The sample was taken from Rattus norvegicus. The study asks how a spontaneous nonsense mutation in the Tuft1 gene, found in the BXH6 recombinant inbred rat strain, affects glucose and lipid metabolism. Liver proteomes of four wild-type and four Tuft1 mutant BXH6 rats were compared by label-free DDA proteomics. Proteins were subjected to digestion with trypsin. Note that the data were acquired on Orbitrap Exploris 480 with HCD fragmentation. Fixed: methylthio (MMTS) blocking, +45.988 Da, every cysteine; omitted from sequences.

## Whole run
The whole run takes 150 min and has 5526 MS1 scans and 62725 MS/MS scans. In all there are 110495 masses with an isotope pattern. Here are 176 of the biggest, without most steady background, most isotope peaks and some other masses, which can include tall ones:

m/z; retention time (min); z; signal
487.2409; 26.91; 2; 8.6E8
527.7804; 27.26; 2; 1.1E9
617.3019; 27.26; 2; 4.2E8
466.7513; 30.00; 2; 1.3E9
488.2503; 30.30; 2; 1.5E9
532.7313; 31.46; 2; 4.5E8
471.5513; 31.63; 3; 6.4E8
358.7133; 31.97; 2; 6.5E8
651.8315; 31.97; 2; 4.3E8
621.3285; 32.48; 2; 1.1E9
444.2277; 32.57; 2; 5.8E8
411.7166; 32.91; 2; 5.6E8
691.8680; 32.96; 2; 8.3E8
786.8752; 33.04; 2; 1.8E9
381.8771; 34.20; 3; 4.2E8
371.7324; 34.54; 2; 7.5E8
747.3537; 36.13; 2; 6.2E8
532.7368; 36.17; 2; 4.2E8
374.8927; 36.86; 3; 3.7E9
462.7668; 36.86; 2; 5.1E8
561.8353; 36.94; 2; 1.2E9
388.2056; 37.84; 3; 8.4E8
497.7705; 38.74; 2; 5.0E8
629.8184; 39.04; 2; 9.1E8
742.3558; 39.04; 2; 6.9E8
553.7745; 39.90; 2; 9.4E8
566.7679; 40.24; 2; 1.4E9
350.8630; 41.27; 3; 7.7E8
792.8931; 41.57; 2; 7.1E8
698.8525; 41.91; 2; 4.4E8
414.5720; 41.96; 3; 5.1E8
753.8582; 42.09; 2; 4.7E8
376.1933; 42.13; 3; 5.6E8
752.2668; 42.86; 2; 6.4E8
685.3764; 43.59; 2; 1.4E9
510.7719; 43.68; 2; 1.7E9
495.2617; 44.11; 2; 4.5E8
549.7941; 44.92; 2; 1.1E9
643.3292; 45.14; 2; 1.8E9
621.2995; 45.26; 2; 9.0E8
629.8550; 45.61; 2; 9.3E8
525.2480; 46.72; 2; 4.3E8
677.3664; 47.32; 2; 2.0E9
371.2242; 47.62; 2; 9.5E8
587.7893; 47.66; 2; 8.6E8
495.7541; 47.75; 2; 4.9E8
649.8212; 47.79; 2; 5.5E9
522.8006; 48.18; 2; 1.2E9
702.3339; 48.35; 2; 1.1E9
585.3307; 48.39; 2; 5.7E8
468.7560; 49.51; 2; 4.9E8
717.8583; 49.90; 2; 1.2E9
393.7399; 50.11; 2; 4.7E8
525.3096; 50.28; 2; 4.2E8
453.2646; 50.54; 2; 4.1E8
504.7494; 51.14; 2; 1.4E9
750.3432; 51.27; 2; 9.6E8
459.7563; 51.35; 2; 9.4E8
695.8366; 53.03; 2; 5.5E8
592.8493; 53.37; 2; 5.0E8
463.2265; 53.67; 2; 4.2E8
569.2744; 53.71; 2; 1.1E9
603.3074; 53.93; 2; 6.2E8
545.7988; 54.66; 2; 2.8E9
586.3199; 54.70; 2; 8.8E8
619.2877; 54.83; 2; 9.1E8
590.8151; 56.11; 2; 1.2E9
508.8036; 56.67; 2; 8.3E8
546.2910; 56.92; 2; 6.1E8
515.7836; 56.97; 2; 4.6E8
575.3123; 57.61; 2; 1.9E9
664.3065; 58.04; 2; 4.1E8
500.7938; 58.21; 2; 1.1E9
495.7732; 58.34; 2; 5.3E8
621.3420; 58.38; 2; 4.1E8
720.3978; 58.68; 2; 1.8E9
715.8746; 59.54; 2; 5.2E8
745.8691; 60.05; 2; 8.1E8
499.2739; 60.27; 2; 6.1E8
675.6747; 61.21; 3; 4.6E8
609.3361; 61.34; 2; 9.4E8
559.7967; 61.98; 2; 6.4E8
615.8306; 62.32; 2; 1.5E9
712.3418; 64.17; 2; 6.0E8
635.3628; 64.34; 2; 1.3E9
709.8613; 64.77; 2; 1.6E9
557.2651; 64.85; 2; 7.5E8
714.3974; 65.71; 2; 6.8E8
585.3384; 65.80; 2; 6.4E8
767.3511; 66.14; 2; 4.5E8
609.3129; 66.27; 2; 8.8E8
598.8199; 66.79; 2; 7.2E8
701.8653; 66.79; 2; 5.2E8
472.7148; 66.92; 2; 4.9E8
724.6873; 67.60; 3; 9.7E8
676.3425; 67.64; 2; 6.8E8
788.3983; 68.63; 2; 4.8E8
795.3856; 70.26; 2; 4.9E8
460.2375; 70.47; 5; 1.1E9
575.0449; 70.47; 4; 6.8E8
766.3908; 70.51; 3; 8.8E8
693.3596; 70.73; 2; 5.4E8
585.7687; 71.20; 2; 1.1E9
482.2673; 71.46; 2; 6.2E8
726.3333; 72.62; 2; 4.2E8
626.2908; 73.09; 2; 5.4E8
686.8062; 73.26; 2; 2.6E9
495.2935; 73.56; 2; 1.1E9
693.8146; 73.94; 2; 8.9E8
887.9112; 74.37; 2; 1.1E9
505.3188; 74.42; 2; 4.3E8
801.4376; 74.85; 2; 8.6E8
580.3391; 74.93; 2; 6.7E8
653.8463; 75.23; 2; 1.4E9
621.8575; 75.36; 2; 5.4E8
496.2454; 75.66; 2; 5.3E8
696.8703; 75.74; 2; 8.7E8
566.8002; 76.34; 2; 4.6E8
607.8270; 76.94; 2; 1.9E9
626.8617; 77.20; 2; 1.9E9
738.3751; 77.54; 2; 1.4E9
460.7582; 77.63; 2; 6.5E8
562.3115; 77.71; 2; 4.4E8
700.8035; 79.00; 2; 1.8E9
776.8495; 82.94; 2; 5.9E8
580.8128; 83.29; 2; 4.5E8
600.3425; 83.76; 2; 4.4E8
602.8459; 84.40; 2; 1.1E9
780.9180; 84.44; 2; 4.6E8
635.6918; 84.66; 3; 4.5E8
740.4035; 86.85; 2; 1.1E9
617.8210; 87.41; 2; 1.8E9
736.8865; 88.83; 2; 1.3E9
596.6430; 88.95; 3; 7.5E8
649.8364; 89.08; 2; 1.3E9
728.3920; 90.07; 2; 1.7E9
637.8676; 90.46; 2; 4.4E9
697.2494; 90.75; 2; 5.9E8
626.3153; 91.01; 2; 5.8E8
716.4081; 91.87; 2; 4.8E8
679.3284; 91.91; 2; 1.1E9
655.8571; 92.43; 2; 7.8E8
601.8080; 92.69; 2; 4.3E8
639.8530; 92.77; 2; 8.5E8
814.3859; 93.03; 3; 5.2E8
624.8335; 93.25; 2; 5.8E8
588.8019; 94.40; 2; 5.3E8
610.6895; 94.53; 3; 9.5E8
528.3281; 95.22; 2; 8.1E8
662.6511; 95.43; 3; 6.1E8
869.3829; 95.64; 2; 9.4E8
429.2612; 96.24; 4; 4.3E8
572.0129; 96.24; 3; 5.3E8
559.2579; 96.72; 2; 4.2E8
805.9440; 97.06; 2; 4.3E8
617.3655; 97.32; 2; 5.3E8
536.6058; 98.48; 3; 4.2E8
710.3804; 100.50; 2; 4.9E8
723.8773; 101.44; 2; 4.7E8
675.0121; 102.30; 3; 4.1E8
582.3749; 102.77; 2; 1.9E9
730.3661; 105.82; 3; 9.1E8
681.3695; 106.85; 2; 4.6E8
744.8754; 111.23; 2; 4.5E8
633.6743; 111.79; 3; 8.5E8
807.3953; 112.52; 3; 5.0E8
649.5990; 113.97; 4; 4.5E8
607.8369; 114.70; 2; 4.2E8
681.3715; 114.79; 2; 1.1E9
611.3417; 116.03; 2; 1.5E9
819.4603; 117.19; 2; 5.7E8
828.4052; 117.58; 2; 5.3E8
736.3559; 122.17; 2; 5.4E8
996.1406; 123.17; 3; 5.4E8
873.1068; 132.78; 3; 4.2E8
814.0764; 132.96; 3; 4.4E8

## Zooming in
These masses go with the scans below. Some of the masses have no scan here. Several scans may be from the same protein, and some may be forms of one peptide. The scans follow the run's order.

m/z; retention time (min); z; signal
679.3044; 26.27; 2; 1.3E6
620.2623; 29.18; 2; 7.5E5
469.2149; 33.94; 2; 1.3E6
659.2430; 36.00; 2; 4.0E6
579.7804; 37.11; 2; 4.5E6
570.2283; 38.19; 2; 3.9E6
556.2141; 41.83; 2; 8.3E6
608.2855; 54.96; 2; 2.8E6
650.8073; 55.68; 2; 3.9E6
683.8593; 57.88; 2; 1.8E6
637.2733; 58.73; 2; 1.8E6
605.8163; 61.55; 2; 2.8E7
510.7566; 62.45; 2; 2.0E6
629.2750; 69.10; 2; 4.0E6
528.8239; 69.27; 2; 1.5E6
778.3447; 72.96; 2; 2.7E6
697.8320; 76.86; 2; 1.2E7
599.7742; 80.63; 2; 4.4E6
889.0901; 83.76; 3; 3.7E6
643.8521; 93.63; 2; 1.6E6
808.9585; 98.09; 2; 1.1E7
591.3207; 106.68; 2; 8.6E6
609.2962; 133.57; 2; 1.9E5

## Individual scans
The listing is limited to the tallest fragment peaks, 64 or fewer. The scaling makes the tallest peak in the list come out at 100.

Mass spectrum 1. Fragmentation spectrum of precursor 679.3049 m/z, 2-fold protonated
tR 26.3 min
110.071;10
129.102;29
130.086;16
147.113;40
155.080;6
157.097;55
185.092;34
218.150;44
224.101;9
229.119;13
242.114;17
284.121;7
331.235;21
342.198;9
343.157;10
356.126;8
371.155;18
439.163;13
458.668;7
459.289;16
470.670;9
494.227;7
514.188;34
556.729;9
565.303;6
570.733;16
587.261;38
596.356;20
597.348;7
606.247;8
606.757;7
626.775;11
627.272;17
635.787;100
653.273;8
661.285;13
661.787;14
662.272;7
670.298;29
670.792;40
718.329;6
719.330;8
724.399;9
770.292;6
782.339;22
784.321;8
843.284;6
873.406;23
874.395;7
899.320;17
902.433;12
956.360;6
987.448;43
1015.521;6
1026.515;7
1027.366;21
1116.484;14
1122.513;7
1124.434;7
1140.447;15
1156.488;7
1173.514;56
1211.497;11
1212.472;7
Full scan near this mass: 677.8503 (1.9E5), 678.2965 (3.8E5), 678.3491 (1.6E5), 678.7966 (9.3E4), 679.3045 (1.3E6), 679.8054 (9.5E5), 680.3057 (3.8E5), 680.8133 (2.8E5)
Ion assignments: 147.113 [y1], 218.150 [y2], 331.235 [y3], 459.289 [y4], 596.356 [y5], 724.399 [y6], 873.406 [y7], 987.448 [y8], 494.227 [y8²⁺], 1116.484 [y9], 1173.514 [y10], 587.261 [y10²⁺], 635.787 [y11²⁺], 185.092 [b2], 242.114 [b3], 371.155 [b4], 899.320 [b8], 1027.366 [b9], 514.188 [b9²⁺], 1140.447 [b10], 570.733 [b10²⁺], 1211.497 [b11], 606.247 [b11²⁺], 129.102 [y1-H2O], 130.086 [y1-NH3], 1156.488 [y10-NH3], 626.775 [y11-H2O²⁺], 627.272 [y11-NH3²⁺], 224.101 [b3-H2O], 157.097 [a2], 670.298 [precursor-H2O²⁺], 670.792 [precursor-NH3²⁺], 155.080 [internal PG], 284.121 [internal PGE], 110.071 [Imm-H]
Possible peptides:
  SPGENCQHQLAK	high, 99%

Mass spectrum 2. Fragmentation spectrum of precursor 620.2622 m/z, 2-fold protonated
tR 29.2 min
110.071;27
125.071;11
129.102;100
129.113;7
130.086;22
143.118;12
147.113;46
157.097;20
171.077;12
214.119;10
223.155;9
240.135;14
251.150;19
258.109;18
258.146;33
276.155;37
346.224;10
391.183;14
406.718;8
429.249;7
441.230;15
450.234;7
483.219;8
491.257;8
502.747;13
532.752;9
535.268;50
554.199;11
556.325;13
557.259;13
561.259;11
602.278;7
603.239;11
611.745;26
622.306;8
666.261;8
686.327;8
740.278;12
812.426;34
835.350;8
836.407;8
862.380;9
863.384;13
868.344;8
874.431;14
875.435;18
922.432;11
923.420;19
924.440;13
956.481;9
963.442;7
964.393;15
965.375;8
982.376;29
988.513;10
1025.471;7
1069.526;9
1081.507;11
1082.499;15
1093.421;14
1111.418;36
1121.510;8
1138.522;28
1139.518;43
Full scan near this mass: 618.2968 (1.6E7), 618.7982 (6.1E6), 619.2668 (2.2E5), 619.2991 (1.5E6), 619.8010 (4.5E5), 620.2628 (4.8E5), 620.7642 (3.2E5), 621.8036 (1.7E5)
Ion assignments: 147.113 [y1], 276.155 [y2], 554.199 [y4], 740.278 [y5], 868.344 [y6], 982.376 [y7], 1111.418 [y8], 258.146 [b2], 686.327 [b5], 1093.421 [b8], 129.102 [y1-H2O], 130.086 [y1-NH3], 240.135 [b2-H2O], 483.219 [b4-NH3], 611.745 [precursor-NH3²⁺]
Possible peptides:
  KENQWCEEK	high, 99%

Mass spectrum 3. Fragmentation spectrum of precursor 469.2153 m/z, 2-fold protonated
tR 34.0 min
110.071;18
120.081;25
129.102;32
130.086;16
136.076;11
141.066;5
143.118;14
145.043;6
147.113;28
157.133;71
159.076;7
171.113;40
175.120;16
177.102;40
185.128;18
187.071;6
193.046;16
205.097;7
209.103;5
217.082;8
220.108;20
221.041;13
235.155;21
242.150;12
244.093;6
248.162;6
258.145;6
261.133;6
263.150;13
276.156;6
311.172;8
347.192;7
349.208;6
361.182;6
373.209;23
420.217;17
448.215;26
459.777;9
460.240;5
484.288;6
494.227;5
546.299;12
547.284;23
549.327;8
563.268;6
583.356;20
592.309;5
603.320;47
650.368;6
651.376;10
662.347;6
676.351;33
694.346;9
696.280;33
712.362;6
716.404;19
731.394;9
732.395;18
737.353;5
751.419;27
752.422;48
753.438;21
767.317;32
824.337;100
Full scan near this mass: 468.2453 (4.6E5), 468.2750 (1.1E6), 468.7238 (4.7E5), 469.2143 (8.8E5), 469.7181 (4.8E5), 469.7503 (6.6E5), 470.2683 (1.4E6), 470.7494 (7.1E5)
Ion assignments: 175.120 [y1], 361.182 [y3], 448.215 [y4], 547.284 [y5], 696.280 [y6], 767.317 [y7], 824.337 [y8], 171.113 [b2], 242.150 [b3], 143.118 [a2]
Possible peptides:
  IGACVSGER	high, 99%
Apparently also in the isolation window: AITTSLTTK [z=2] - 147.113 [y1], 185.128 [b2], 248.162 [y2], 349.208 [y3], 549.327 [y5], 650.368 [y6], 751.419 [y7]

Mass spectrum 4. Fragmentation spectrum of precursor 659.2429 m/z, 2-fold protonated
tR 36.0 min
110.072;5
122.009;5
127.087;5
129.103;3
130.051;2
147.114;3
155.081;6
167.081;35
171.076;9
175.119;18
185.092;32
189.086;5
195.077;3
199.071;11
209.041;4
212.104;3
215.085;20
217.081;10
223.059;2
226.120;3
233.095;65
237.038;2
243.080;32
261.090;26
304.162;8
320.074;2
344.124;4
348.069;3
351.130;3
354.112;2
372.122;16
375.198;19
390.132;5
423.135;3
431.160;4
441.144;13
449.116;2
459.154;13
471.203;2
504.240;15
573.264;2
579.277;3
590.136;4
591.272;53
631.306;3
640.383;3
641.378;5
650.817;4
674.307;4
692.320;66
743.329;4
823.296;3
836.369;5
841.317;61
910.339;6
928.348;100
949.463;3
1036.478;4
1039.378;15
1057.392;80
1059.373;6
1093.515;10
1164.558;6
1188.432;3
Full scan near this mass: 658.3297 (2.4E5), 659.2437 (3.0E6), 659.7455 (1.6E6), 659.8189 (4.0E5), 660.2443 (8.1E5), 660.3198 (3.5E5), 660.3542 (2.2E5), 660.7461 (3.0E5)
Ion assignments: 175.119 [y1], 304.162 [y2], 375.198 [y3], 504.240 [y4], 591.272 [y5], 692.320 [y6], 841.317 [y7], 928.348 [y8], 1057.392 [y9], 1188.432 [y10], 261.090 [b2], 390.132 [b3], 573.264 [y5-H2O], 674.307 [y6-H2O], 910.339 [y8-H2O], 1039.378 [y9-H2O], 243.080 [b2-H2O], 372.122 [b3-H2O], 459.154 [b4-H2O], 233.095 [a2], 171.076 [internal TS-H2O], 189.086 [internal TS], 199.071 [internal ES-H2O], 209.041 [internal SC-CO], 217.081 [internal ES], 237.038 [internal SC]
Possible peptides:
  EMESCTSEAER	high, 99%

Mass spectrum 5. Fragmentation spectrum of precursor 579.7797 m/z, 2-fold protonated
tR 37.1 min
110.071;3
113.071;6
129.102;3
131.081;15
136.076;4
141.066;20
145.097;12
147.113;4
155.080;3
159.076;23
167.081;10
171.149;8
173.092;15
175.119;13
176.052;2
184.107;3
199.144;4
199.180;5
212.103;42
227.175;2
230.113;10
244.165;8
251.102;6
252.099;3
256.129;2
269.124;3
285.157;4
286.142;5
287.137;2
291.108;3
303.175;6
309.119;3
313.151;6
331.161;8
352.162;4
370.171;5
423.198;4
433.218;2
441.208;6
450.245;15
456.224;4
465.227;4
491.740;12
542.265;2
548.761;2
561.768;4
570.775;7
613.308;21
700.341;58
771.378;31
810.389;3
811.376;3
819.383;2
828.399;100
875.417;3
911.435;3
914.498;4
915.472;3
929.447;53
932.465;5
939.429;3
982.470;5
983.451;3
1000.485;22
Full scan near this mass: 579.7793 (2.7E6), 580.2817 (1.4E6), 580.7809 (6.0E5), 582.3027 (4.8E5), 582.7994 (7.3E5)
Ion assignments: 175.119 [y1], 303.175 [y2], 450.245 [y3], 613.308 [y4], 700.341 [y5], 771.378 [y6], 828.399 [y7], 929.447 [y8], 465.227 [y8²⁺], 1000.485 [y9], 159.076 [b2], 230.113 [b3], 331.161 [b4], 433.218 [y3-NH3], 810.389 [y7-H2O], 811.376 [y7-NH3], 911.435 [y8-H2O], 456.224 [y8-H2O²⁺], 982.470 [y9-H2O], 983.451 [y9-NH3], 491.740 [y9-H2O²⁺], 542.265 [y10-H2O²⁺], 141.066 [b2-H2O], 212.103 [b3-H2O], 313.151 [b4-H2O], 370.171 [b5-H2O], 441.208 [b6-H2O], 131.081 [a2], 570.775 [precursor-H2O²⁺], 145.097 [internal TA-CO], 155.080 [internal TA-H2O], 173.092 [internal TA], 251.102 [internal SY], 136.076 [Imm-Y]
Possible peptides:
  GTATGASYFQR	high, 99%

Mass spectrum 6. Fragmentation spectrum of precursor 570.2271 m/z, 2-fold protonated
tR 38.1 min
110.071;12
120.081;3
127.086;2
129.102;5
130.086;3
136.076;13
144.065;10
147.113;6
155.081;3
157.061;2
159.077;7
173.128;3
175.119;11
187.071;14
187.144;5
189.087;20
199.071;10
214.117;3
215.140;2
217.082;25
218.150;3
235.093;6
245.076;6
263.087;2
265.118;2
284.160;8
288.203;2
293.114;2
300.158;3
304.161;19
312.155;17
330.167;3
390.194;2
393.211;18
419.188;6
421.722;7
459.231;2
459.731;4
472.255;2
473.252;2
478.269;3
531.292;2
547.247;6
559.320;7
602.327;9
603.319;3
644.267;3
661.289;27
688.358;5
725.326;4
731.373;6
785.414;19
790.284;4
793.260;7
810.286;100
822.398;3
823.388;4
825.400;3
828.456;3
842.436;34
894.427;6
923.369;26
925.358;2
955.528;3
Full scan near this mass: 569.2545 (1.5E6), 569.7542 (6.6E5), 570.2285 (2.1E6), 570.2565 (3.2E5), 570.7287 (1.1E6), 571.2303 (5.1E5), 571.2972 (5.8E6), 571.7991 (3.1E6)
Ion assignments: 175.119 [y1], 304.161 [y2], 419.188 [y3], 547.247 [y4], 661.289 [y5], 810.286 [y6], 923.369 [y7], 217.082 [b2], 330.167 [b3], 644.267 [y5-NH3], 793.260 [y6-NH3], 199.071 [b2-H2O], 312.155 [b3-H2O], 189.087 [a2], 187.144 [internal TI-CO], 215.140 [internal TI], 235.093 [internal IC-CO], 245.076 [internal DE], 263.087 [internal IC]
Possible peptides:
  DTICNQDER	high, 99%

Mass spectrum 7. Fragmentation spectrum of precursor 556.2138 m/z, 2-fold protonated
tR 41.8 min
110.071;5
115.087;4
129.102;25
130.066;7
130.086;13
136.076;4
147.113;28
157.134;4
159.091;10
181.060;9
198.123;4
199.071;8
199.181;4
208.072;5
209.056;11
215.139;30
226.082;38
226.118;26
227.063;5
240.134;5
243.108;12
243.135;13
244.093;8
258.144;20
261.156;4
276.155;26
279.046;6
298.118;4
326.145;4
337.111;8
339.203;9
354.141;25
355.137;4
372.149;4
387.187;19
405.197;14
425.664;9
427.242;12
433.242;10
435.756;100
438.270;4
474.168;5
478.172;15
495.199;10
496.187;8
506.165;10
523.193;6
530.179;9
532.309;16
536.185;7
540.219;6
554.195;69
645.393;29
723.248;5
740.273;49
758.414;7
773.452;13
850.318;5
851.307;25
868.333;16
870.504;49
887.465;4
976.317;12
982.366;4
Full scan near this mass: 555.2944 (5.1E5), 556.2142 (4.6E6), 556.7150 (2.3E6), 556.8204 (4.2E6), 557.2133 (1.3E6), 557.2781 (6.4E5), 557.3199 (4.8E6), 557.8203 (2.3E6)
Relative to scan 2, the neutral mass is about 128.10 Da lighter. The peaks in common include that scan's y1, y2, y4, y5, y6 and y7.
Ion assignments: 147.113 [y1], 276.155 [y2], 405.197 [y3], 554.195 [y4], 740.273 [y5], 868.333 [y6], 982.366 [y7], 244.093 [b2], 372.149 [b3], 129.102 [y1-H2O], 130.086 [y1-NH3], 258.144 [y2-H2O], 387.187 [y3-H2O], 536.185 [y4-H2O], 723.248 [y5-NH3], 850.318 [y6-H2O], 851.307 [y6-NH3], 425.664 [y6-H2O²⁺], 226.082 [b2-H2O], 354.141 [b3-H2O], 540.219 [b4-H2O], 243.108 [internal NQ], 279.046 [internal CE], 159.091 [Imm-W]
Possible peptides:
  ENQWCEEK	high, 99%

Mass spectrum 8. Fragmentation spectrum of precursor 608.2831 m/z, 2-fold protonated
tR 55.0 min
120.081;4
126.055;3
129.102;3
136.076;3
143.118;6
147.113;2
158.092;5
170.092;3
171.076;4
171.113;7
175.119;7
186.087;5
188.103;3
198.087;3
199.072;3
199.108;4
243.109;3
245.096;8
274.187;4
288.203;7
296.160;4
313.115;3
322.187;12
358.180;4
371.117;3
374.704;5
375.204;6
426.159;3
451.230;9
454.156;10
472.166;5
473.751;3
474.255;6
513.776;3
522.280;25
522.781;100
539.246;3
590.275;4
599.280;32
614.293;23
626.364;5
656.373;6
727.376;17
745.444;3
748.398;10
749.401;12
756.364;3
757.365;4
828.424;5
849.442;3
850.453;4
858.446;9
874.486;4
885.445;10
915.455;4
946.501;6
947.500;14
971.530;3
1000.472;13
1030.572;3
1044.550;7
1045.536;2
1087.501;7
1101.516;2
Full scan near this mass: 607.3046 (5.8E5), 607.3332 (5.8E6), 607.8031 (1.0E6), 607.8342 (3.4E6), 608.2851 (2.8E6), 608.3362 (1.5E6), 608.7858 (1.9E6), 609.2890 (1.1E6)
Ion assignments: 175.119 [y1], 322.187 [y2], 451.230 [y3], 614.293 [y4], 727.376 [y5], 828.424 [y6], 885.445 [y7], 1000.472 [y8], 1087.501 [y9], 158.092 [y1-NH3], 198.087 [b2-H2O], 199.072 [b2-NH3], 313.115 [b3-H2O], 371.117 [b4-NH3], 472.166 [b5-NH3], 188.103 [a2], 599.280 [precursor-H2O²⁺], 120.081 [Imm-F], 136.076 [Imm-Y]
Possible peptides:
  QSDGTLYEFR	fairly high, 90%

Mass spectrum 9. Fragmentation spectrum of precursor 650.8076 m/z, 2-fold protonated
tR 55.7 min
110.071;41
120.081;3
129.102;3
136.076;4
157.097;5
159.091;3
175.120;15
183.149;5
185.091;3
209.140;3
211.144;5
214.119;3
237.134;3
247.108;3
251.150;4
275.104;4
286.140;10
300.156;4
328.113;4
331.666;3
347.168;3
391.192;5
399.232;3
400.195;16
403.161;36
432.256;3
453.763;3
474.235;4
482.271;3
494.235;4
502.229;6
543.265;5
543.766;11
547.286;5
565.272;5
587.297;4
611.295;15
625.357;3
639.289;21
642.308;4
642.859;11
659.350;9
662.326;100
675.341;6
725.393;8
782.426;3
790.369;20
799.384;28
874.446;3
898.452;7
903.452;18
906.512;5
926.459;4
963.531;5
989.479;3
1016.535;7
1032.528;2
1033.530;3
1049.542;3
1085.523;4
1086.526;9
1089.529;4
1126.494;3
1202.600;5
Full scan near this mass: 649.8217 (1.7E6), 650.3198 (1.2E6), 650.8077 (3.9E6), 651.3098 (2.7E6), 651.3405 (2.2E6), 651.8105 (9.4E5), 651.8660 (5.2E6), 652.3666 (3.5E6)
Ion assignments: 175.120 [y1], 347.168 [y3], 494.235 [y4], 565.272 [y5], 662.326 [y6], 331.666 [y6²⁺], 799.384 [y7], 400.195 [y7²⁺], 898.452 [y8], 275.104 [b2], 403.161 [b3], 502.229 [b4], 639.289 [b5], 1126.494 [b10], 391.192 [y7-H2O²⁺], 247.108 [a2], 474.235 [a4], 611.295 [a5], 209.140 [internal VH-CO], 237.134 [internal VH], 110.071 [Imm-H], 120.081 [Imm-F], 136.076 [Imm-Y]
Possible peptides:
  [Gln->pyro-Glu]-QYQVHPAFGDR	high, 99%

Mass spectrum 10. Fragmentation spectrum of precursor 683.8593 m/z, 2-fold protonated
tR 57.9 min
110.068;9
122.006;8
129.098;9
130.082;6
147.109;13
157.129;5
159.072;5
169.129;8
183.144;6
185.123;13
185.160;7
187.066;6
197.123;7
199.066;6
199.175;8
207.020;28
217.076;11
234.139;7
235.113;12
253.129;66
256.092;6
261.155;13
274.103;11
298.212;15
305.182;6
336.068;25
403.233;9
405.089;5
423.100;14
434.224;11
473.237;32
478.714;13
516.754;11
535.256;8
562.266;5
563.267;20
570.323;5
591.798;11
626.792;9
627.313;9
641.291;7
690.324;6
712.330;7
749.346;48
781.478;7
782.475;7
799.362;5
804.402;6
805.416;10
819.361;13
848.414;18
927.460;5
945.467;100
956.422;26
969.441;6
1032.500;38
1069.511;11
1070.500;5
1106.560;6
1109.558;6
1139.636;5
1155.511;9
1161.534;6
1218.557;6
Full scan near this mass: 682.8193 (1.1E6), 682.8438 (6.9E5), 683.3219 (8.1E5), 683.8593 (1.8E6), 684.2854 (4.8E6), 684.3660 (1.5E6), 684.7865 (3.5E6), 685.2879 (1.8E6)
Ion assignments: 261.155 [y3], 562.266 [y5], 690.324 [y6], 819.361 [y7], 956.422 [y8], 478.714 [y8²⁺], 1069.511 [y9], 535.256 [y9²⁺], 591.798 [y10²⁺], 627.313 [y11²⁺], 298.212 [b3], 403.233 [b7²⁺], 1106.560 [b9]
Possible peptides:
  LALLHEQWDGGK	high, 99%
Apparently also in the isolation window: CGESPVWEEASK [z=2] - 305.182 [y3], 336.068 [b3], 423.100 [b4], 434.224 [y4], 563.267 [y5], 749.346 [y6], 848.414 [y7], 945.467 [y8], 1032.500 [y9], 1161.534 [y10], 1218.557 [y11]

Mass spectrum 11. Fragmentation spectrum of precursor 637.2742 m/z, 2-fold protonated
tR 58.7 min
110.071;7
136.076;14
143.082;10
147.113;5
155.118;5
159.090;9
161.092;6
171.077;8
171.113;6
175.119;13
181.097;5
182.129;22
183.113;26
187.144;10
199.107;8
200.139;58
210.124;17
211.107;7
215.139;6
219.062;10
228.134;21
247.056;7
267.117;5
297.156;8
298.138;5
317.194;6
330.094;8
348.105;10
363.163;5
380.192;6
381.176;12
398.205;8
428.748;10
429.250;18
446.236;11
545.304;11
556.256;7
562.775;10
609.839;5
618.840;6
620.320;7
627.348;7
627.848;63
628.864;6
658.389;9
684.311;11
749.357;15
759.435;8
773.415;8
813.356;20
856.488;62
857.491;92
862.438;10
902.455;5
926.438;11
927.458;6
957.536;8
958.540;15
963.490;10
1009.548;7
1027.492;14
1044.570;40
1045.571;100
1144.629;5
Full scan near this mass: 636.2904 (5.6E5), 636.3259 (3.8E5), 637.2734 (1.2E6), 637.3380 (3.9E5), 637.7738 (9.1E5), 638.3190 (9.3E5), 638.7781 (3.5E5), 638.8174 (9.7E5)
Ion assignments: 175.119 [y1], 556.256 [y4], 684.311 [y5], 813.356 [y6], 926.438 [y7], 1027.492 [y8], 562.775 [y9²⁺], 247.056 [b2], 348.105 [b3], 749.357 [y6-CH4SO], 862.438 [y7-CH4SO], 963.490 [y8-CH4SO], 330.094 [b3-H2O], 219.062 [a2], 136.076 [Imm-Y]
Possible peptides:
  CPTLEQYAM[Oxidation]R	fairly high, 90%

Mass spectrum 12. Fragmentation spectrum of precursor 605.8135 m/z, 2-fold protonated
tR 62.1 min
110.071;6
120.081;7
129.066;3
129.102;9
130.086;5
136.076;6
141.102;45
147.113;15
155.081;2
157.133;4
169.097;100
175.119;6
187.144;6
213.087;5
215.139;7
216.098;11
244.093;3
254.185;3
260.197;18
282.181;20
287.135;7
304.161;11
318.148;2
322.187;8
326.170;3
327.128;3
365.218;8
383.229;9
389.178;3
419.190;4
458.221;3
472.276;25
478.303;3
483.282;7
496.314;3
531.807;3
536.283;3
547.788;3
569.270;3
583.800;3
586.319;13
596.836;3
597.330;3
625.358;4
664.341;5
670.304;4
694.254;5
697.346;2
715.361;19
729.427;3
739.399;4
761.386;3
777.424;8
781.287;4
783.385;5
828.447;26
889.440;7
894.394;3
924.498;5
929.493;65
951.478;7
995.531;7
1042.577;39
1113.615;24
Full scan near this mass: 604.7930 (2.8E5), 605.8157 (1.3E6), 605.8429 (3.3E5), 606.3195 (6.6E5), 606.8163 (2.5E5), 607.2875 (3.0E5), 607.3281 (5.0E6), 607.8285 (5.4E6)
Ion assignments: 147.113 [y1], 536.283 [y4], 664.341 [y5], 777.424 [y6], 924.498 [y7], 995.531 [y8], 216.098 [b2], 287.135 [b3], 129.102 [y1-H2O], 130.086 [y1-NH3], 120.081 [Imm-F]
Possible peptides:
  TNAFLQNFQK	fairly high, 90%

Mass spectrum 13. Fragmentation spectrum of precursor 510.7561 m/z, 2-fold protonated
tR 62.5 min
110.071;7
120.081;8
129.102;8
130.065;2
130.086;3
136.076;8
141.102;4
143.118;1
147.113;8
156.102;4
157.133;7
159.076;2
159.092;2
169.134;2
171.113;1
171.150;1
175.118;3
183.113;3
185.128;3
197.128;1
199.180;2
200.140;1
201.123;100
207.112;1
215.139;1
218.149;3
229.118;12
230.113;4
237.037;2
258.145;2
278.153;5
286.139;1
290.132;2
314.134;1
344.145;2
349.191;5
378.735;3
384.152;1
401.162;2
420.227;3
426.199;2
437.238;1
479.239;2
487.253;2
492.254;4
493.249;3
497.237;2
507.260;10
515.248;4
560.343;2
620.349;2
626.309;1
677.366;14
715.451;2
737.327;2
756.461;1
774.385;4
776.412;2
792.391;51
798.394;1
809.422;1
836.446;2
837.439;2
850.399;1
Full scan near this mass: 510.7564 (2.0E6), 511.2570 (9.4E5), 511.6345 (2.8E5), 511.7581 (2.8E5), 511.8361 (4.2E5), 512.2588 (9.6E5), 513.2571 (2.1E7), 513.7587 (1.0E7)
Ion assignments: 147.113 [y1], 278.153 [y2], 349.191 [y3], 420.227 [y4], 507.260 [y5], 620.349 [y6], 677.366 [y7], 792.391 [y8], 229.118 [b2], 344.145 [b3], 401.162 [b4], 129.102 [y1-H2O], 130.086 [y1-NH3], 774.385 [y8-H2O], 201.123 [a2], 143.118 [internal GL-CO], 159.076 [internal SA], 171.113 [internal GL], 230.113 [internal SAA], 258.145 [internal GLS], 286.139 [internal IDG]
Possible peptides:
  DIDGLSAAMK	high, 99%

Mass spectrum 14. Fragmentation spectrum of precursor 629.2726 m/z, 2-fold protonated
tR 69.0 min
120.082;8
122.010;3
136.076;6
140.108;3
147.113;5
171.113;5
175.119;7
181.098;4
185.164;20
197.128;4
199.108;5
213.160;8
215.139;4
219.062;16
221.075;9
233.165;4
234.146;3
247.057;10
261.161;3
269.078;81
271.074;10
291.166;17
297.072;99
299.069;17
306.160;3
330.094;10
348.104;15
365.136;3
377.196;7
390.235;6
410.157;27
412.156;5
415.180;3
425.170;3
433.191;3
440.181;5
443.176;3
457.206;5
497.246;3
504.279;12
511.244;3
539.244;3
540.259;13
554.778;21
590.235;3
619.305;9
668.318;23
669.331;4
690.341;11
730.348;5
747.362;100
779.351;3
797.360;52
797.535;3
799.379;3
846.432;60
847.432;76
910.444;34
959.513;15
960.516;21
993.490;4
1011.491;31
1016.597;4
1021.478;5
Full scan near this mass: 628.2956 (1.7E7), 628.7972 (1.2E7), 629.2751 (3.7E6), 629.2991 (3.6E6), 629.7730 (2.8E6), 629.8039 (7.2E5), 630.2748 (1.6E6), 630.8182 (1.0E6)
Relative to scan 11, this peptide measures about 16.00 Da lighter. Shared peaks include scan 11's b2, b3 and y1. Moved by the same mass: scan 11's y4 to 540.259, y5 to 668.318, y6 to 797.360, y7 to 910.444, y8 to 1011.491.
Ion assignments: 175.119 [y1], 306.160 [y2], 377.196 [y3], 540.259 [y4], 668.318 [y5], 797.360 [y6], 910.444 [y7], 1011.491 [y8], 554.778 [y9²⁺], 247.057 [b2], 348.104 [b3], 590.235 [b5], 779.351 [y6-H2O], 993.490 [y8-H2O], 497.246 [y8-H2O²⁺], 330.094 [b3-H2O], 443.176 [b4-H2O], 122.010 [a1], 219.062 [a2], 136.076 [Imm-Y]
Possible peptides:
  CPTLEQYAMR	high, 99%
Apparently also in the isolation window: CFIVGADNVGSK [z=2] - 147.113 [y1], 234.146 [y2], 291.166 [y3], 297.072 [b2], 390.235 [y4], 410.157 [b3], 504.279 [y5], 619.305 [y6], 690.341 [y7], 747.362 [y8], 846.432 [y9], 959.513 [y10]

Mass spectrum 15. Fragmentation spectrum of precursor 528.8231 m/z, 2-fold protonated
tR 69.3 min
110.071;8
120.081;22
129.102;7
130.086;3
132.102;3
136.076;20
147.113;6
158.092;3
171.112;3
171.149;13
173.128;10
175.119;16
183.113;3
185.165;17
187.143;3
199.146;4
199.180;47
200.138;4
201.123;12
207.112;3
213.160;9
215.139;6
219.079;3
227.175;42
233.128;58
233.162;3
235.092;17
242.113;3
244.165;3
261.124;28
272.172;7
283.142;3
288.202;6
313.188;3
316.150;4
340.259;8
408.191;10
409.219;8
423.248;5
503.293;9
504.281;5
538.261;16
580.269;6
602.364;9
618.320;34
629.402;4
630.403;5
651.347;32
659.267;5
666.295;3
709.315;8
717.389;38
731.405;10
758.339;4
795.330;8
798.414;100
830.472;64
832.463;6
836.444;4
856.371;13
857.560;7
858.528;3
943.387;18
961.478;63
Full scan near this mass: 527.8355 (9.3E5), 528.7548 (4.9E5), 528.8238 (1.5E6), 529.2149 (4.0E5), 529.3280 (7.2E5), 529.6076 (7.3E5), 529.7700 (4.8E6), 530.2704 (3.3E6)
Ion assignments: 175.119 [y1], 288.202 [y2], 504.281 [y4], 618.320 [y5], 717.389 [y6], 830.472 [y7], 227.175 [b2], 340.259 [b3], 158.092 [y1-NH3], 199.180 [a2]
Possible peptides:
  LLLVNSELR	high, 99%

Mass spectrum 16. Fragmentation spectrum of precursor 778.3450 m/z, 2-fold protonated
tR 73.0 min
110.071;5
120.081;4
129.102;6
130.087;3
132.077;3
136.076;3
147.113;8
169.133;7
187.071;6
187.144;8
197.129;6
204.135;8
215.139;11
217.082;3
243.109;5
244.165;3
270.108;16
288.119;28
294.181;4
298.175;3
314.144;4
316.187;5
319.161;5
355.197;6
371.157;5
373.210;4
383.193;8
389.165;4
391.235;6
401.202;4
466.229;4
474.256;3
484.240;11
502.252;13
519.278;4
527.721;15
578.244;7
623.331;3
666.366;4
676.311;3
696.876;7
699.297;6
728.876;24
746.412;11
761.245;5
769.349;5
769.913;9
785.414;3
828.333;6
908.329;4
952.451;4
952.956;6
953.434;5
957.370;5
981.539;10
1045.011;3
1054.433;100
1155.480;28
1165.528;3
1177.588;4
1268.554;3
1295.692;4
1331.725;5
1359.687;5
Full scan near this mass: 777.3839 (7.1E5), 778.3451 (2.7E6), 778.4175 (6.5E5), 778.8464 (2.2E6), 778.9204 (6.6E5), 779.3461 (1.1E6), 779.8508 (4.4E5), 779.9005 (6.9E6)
Ion assignments: 147.113 [y1], 294.181 [y2], 699.297 [y5], 828.333 [y6], 957.370 [y7], 1054.433 [y8], 527.721 [y8²⁺], 1155.480 [y9], 578.244 [y9²⁺], 1268.554 [y10], 187.071 [b2], 288.119 [b3], 401.202 [b4], 502.252 [b5], 129.102 [y1-H2O], 130.087 [y1-NH3], 676.311 [y11-H2O²⁺], 270.108 [b3-H2O], 383.193 [b4-H2O], 484.240 [b5-H2O], 373.210 [a4], 474.256 [a5], 187.144 [internal TL-CO], 197.129 [internal TL-H2O], 215.139 [internal TL], 217.082 [internal DT], 298.175 [internal TLT-H2O], 316.187 [internal TLT], 120.081 [Imm-F]
Possible peptides:
  ADTLTPEECQQFK	high, 99%

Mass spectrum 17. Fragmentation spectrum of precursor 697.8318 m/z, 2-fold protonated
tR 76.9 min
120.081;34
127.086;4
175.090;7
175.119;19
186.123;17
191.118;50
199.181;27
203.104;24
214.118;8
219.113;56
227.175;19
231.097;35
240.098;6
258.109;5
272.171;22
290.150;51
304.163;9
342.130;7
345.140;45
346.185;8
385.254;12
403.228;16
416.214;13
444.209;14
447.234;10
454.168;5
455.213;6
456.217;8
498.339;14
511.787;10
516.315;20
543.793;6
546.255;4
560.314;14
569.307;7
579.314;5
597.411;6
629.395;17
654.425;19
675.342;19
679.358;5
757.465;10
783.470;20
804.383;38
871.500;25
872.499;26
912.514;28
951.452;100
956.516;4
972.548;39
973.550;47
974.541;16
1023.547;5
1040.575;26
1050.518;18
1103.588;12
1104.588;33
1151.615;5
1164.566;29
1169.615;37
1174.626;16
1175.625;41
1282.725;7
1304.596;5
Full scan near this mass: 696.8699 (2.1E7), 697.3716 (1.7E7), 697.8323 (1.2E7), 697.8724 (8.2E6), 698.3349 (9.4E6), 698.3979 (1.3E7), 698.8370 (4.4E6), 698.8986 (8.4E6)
Ion assignments: 175.119 [y1], 346.185 [y3], 447.234 [y4], 560.314 [y5], 675.342 [y6], 804.383 [y7], 951.452 [y8], 1050.518 [y9], 1164.566 [y10], 231.097 [b2], 345.140 [b3], 444.209 [b4], 203.104 [a2], 416.214 [a4], 120.081 [Imm-F]
Possible peptides:
  TENVFEDLTGNR	high, 99%
Apparently also in the isolation window: AFAMTNQILVER [z=2] - 219.113 [b2], 290.150 [b3], 304.163 [y2], 403.228 [y3], 516.315 [y4], 629.395 [y5], 871.500 [y7], 972.548 [y8], 1103.588 [y9], 1174.626 [y10]

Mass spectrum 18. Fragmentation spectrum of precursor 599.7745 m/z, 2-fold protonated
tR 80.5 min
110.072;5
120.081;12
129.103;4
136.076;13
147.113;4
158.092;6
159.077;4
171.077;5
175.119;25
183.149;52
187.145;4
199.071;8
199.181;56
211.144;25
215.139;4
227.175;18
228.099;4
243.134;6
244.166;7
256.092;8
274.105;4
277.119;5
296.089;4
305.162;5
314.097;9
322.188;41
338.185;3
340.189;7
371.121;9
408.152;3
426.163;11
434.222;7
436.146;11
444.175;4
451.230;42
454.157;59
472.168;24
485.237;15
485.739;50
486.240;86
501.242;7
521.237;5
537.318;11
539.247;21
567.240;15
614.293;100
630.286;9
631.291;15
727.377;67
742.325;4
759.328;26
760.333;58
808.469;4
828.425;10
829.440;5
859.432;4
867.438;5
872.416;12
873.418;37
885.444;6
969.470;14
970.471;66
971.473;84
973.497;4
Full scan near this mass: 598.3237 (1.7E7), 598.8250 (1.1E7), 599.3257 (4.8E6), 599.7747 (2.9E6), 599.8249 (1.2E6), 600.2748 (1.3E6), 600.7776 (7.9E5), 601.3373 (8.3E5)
Against scan 8, this peptide measures about 17.02 Da lighter. The peaks in common include scan 8's y1, y2, y3, y4, y5, y6 and y7.
Ion assignments: 175.119 [y1], 322.188 [y2], 451.230 [y3], 614.293 [y4], 727.377 [y5], 828.425 [y6], 885.444 [y7], 199.071 [b2], 314.097 [b3], 371.121 [b4], 472.168 [b5], 158.092 [y1-NH3], 305.162 [y2-NH3], 867.438 [y7-H2O], 434.222 [y7-H2O²⁺], 296.089 [b3-H2O], 454.157 [b5-H2O], 567.240 [b6-H2O], 171.077 [a2], 444.175 [a5], 256.092 [internal DGT-H2O], 274.105 [internal DGT], 120.081 [Imm-F], 136.076 [Imm-Y]
Possible peptides:
  [Gln->pyro-Glu]-QSDGTLYEFR	high, 99%

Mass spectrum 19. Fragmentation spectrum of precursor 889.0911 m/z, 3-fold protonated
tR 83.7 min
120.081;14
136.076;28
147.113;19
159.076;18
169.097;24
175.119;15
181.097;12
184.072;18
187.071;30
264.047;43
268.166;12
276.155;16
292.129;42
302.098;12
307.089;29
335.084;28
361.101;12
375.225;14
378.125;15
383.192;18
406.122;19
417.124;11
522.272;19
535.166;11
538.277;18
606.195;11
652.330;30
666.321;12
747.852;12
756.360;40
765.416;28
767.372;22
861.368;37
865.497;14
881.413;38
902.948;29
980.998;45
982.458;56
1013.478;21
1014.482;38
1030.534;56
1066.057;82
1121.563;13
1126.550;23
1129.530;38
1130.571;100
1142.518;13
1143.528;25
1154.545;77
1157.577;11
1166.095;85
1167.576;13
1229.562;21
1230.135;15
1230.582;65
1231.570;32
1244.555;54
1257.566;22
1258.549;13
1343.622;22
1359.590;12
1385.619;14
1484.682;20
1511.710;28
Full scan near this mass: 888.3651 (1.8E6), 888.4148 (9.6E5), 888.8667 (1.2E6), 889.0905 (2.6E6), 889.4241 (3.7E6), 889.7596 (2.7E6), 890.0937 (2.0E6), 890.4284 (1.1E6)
Ion assignments: 175.119 [y1], 666.321 [y5], 767.372 [y6], 881.413 [y7], 982.458 [y8], 1129.530 [y9], 1244.555 [y10], 1343.622 [y11], 1511.710 [y13], 756.360 [y13²⁺], 902.948 [y16²⁺], 980.998 [y17²⁺], 1030.534 [y18²⁺], 1066.057 [y19²⁺], 1130.571 [y20²⁺], 1166.095 [y21²⁺], 264.047 [b3], 335.084 [b4], 406.122 [b5], 535.166 [b6], 861.368 [b9], 1154.545 [b12], 747.852 [y13-NH3²⁺], 1121.563 [y20-H2O²⁺], 1157.577 [y21-NH3²⁺], 307.089 [a4], 378.125 [a5], 1126.550 [a12], 169.097 [internal PA], 268.166 [internal VPA], 383.192 [internal PAVD], 120.081 [Imm-F], 136.076 [Imm-Y]
Possible peptides:
  GCGAAEAVRPPVPAVDFTNTQEAYR	high, 99%

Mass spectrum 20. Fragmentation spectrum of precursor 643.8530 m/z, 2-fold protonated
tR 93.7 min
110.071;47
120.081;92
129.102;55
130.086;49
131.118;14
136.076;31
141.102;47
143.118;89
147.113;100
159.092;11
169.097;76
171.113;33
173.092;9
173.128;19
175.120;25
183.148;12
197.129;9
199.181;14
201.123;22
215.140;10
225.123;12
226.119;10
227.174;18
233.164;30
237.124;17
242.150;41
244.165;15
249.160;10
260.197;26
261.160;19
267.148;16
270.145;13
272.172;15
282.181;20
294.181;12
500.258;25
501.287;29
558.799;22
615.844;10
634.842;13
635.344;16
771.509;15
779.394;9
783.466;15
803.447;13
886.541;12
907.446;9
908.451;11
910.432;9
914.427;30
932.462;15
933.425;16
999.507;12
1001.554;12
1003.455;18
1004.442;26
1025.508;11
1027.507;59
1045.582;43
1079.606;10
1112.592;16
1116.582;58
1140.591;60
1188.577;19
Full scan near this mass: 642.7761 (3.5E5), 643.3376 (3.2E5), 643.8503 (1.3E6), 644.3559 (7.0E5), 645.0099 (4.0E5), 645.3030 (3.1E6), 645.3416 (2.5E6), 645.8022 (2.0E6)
Ion assignments: 147.113 [y1], 260.197 [y2], 771.509 [y6], 886.541 [y7], 1001.554 [y8], 501.287 [y8²⁺], 1116.582 [y9], 558.799 [y9²⁺], 171.113 [b2], 914.427 [b8], 1027.507 [b9], 1140.591 [b10], 129.102 [y1-H2O], 130.086 [y1-NH3], 143.118 [a2], 999.507 [a9], 1112.592 [a10], 634.842 [precursor-H2O²⁺], 635.344 [precursor-NH3²⁺]
Possible peptides:
  GLDDDLRELLK	high, 99%

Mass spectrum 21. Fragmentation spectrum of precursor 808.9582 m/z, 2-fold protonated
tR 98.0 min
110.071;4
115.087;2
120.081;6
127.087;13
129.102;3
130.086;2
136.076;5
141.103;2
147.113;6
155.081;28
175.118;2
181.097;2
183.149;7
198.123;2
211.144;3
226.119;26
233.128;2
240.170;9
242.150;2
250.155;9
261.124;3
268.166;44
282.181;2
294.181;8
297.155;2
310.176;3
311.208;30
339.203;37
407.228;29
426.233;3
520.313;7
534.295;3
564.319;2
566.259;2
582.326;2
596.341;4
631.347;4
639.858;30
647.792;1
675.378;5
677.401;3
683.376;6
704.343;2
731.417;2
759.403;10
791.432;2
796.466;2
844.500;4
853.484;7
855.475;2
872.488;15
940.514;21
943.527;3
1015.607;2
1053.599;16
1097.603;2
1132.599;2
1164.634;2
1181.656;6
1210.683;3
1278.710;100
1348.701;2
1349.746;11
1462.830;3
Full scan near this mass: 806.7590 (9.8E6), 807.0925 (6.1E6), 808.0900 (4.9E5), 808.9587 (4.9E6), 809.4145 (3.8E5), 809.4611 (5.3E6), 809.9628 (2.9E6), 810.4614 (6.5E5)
Ion assignments: 147.113 [y1], 310.176 [y2], 407.228 [y3], 520.313 [y4], 683.376 [y5], 796.466 [y6], 853.484 [y7], 940.514 [y8], 1053.599 [y9], 1181.656 [y10], 1278.710 [y11], 639.858 [y11²⁺], 1349.746 [y12], 675.378 [y12²⁺], 1462.830 [y13], 155.081 [b2], 268.166 [b3], 339.203 [b4], 564.319 [b6], 677.401 [b7], 1097.603 [b11], 1210.683 [b12], 129.102 [y1-H2O], 130.086 [y1-NH3], 1164.634 [y10-NH3], 582.326 [y10-H2O²⁺], 631.347 [y11-NH3²⁺], 250.155 [b3-H2O], 127.087 [a2], 240.170 [a3], 311.208 [a4], 183.149 [internal PL-CO], 198.123 [internal PQ-CO], 211.144 [internal PL], 226.119 [internal PQ], 233.128 [internal PY-CO], 242.150 [internal QI], 261.124 [internal PY], 282.181 [internal PLA], 297.155 [internal APQ], 426.233 [internal PQIS], 596.341 [internal PQISGL], 136.076 [Imm-Y]
Possible peptides:
  GPLAPQISGLYLPYK	high, 99%

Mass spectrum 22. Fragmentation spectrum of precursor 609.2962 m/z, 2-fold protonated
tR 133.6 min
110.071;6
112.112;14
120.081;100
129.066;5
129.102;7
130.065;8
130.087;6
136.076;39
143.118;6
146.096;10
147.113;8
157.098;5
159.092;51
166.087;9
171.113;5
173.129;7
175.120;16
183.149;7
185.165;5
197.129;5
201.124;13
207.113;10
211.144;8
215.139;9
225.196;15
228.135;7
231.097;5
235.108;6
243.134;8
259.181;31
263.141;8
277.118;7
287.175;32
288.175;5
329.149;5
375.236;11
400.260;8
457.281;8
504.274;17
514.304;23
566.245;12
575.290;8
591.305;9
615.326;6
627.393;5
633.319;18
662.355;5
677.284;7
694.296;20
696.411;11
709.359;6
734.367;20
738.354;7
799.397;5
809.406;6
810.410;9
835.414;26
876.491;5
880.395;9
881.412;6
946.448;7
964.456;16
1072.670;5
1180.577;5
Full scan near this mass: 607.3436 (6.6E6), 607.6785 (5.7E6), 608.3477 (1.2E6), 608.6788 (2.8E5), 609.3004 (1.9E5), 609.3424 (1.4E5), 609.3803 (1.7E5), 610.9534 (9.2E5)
Ion assignments: 175.120 [y1], 566.245 [y4], 694.296 [y5], 880.395 [y6], 677.284 [y5-NH3], 207.113 [b2-H2O], 197.129 [a2], 159.092 [Imm-W]
Possible peptides:
  [Gln->pyro-Glu]-QLLWQELCR	high, 99%

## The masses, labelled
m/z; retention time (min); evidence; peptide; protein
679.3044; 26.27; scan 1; SPGENCQHQLAK; Ttc38
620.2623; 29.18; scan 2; KENQWCEEK; Skp1
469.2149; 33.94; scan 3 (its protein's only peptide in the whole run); IGACVSGER; Np4 (rests on one peptide)
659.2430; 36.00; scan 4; EMESCTSEAER; Prodh
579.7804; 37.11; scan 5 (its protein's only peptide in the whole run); GTATGASYFQR; Tmem254 (rests on one peptide)
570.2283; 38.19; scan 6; DTICNQDER; Coro1c
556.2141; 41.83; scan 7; ENQWCEEK; Skp1
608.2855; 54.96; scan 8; QSDGTLYEFR; Nipsnap3b
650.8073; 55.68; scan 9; [Gln->pyro-Glu]-QYQVHPAFGDR; Prodh
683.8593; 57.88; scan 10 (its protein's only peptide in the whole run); LALLHEQWDGGK; Sra1 (rests on one peptide)
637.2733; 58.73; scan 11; CPTLEQYAM[Oxidation]R; Cct5
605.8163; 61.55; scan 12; TNAFLQNFQK; Nipsnap3b
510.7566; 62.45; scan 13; DIDGLSAAMK; Ccdc51
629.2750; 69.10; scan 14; CPTLEQYAMR; Cct5
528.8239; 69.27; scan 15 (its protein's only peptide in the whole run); LLLVNSELR; Rilp (rests on one peptide)
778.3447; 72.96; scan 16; ADTLTPEECQQFK; Septin7
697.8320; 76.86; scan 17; TENVFEDLTGNR; Mbl2
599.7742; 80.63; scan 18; [Gln->pyro-Glu]-QSDGTLYEFR; Nipsnap3b
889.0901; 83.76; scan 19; GCGAAEAVRPPVPAVDFTNTQEAYR; Prodh
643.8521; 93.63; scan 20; GLDDDLRELLK; Cpped1
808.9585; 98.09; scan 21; GPLAPQISGLYLPYK; Nt5e
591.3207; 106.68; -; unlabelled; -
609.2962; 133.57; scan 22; [Gln->pyro-Glu]-QLLWQELCR; Prodh

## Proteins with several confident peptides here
- Scans 2 and 7: 2 peptides of S-phase kinase-associated protein 1 (Skp1, Q6PEC4). These scans cover residues 155-163 of its 163 residues.
- Scans 4, 9, 19 and 22: 4 peptides of Proline dehydrogenase (Prodh, F1MAR6). These scans cover residues 65-89, 185-195, 206-216 and 606-614 of its 626 residues.
- Scans 8, 12 and 18: 2 peptides of Nipsnap homolog 3A (C. elegans) (Nipsnap3b, A0A8I6G695). These scans cover residues 60-69 and 78-87 of its 276 residues.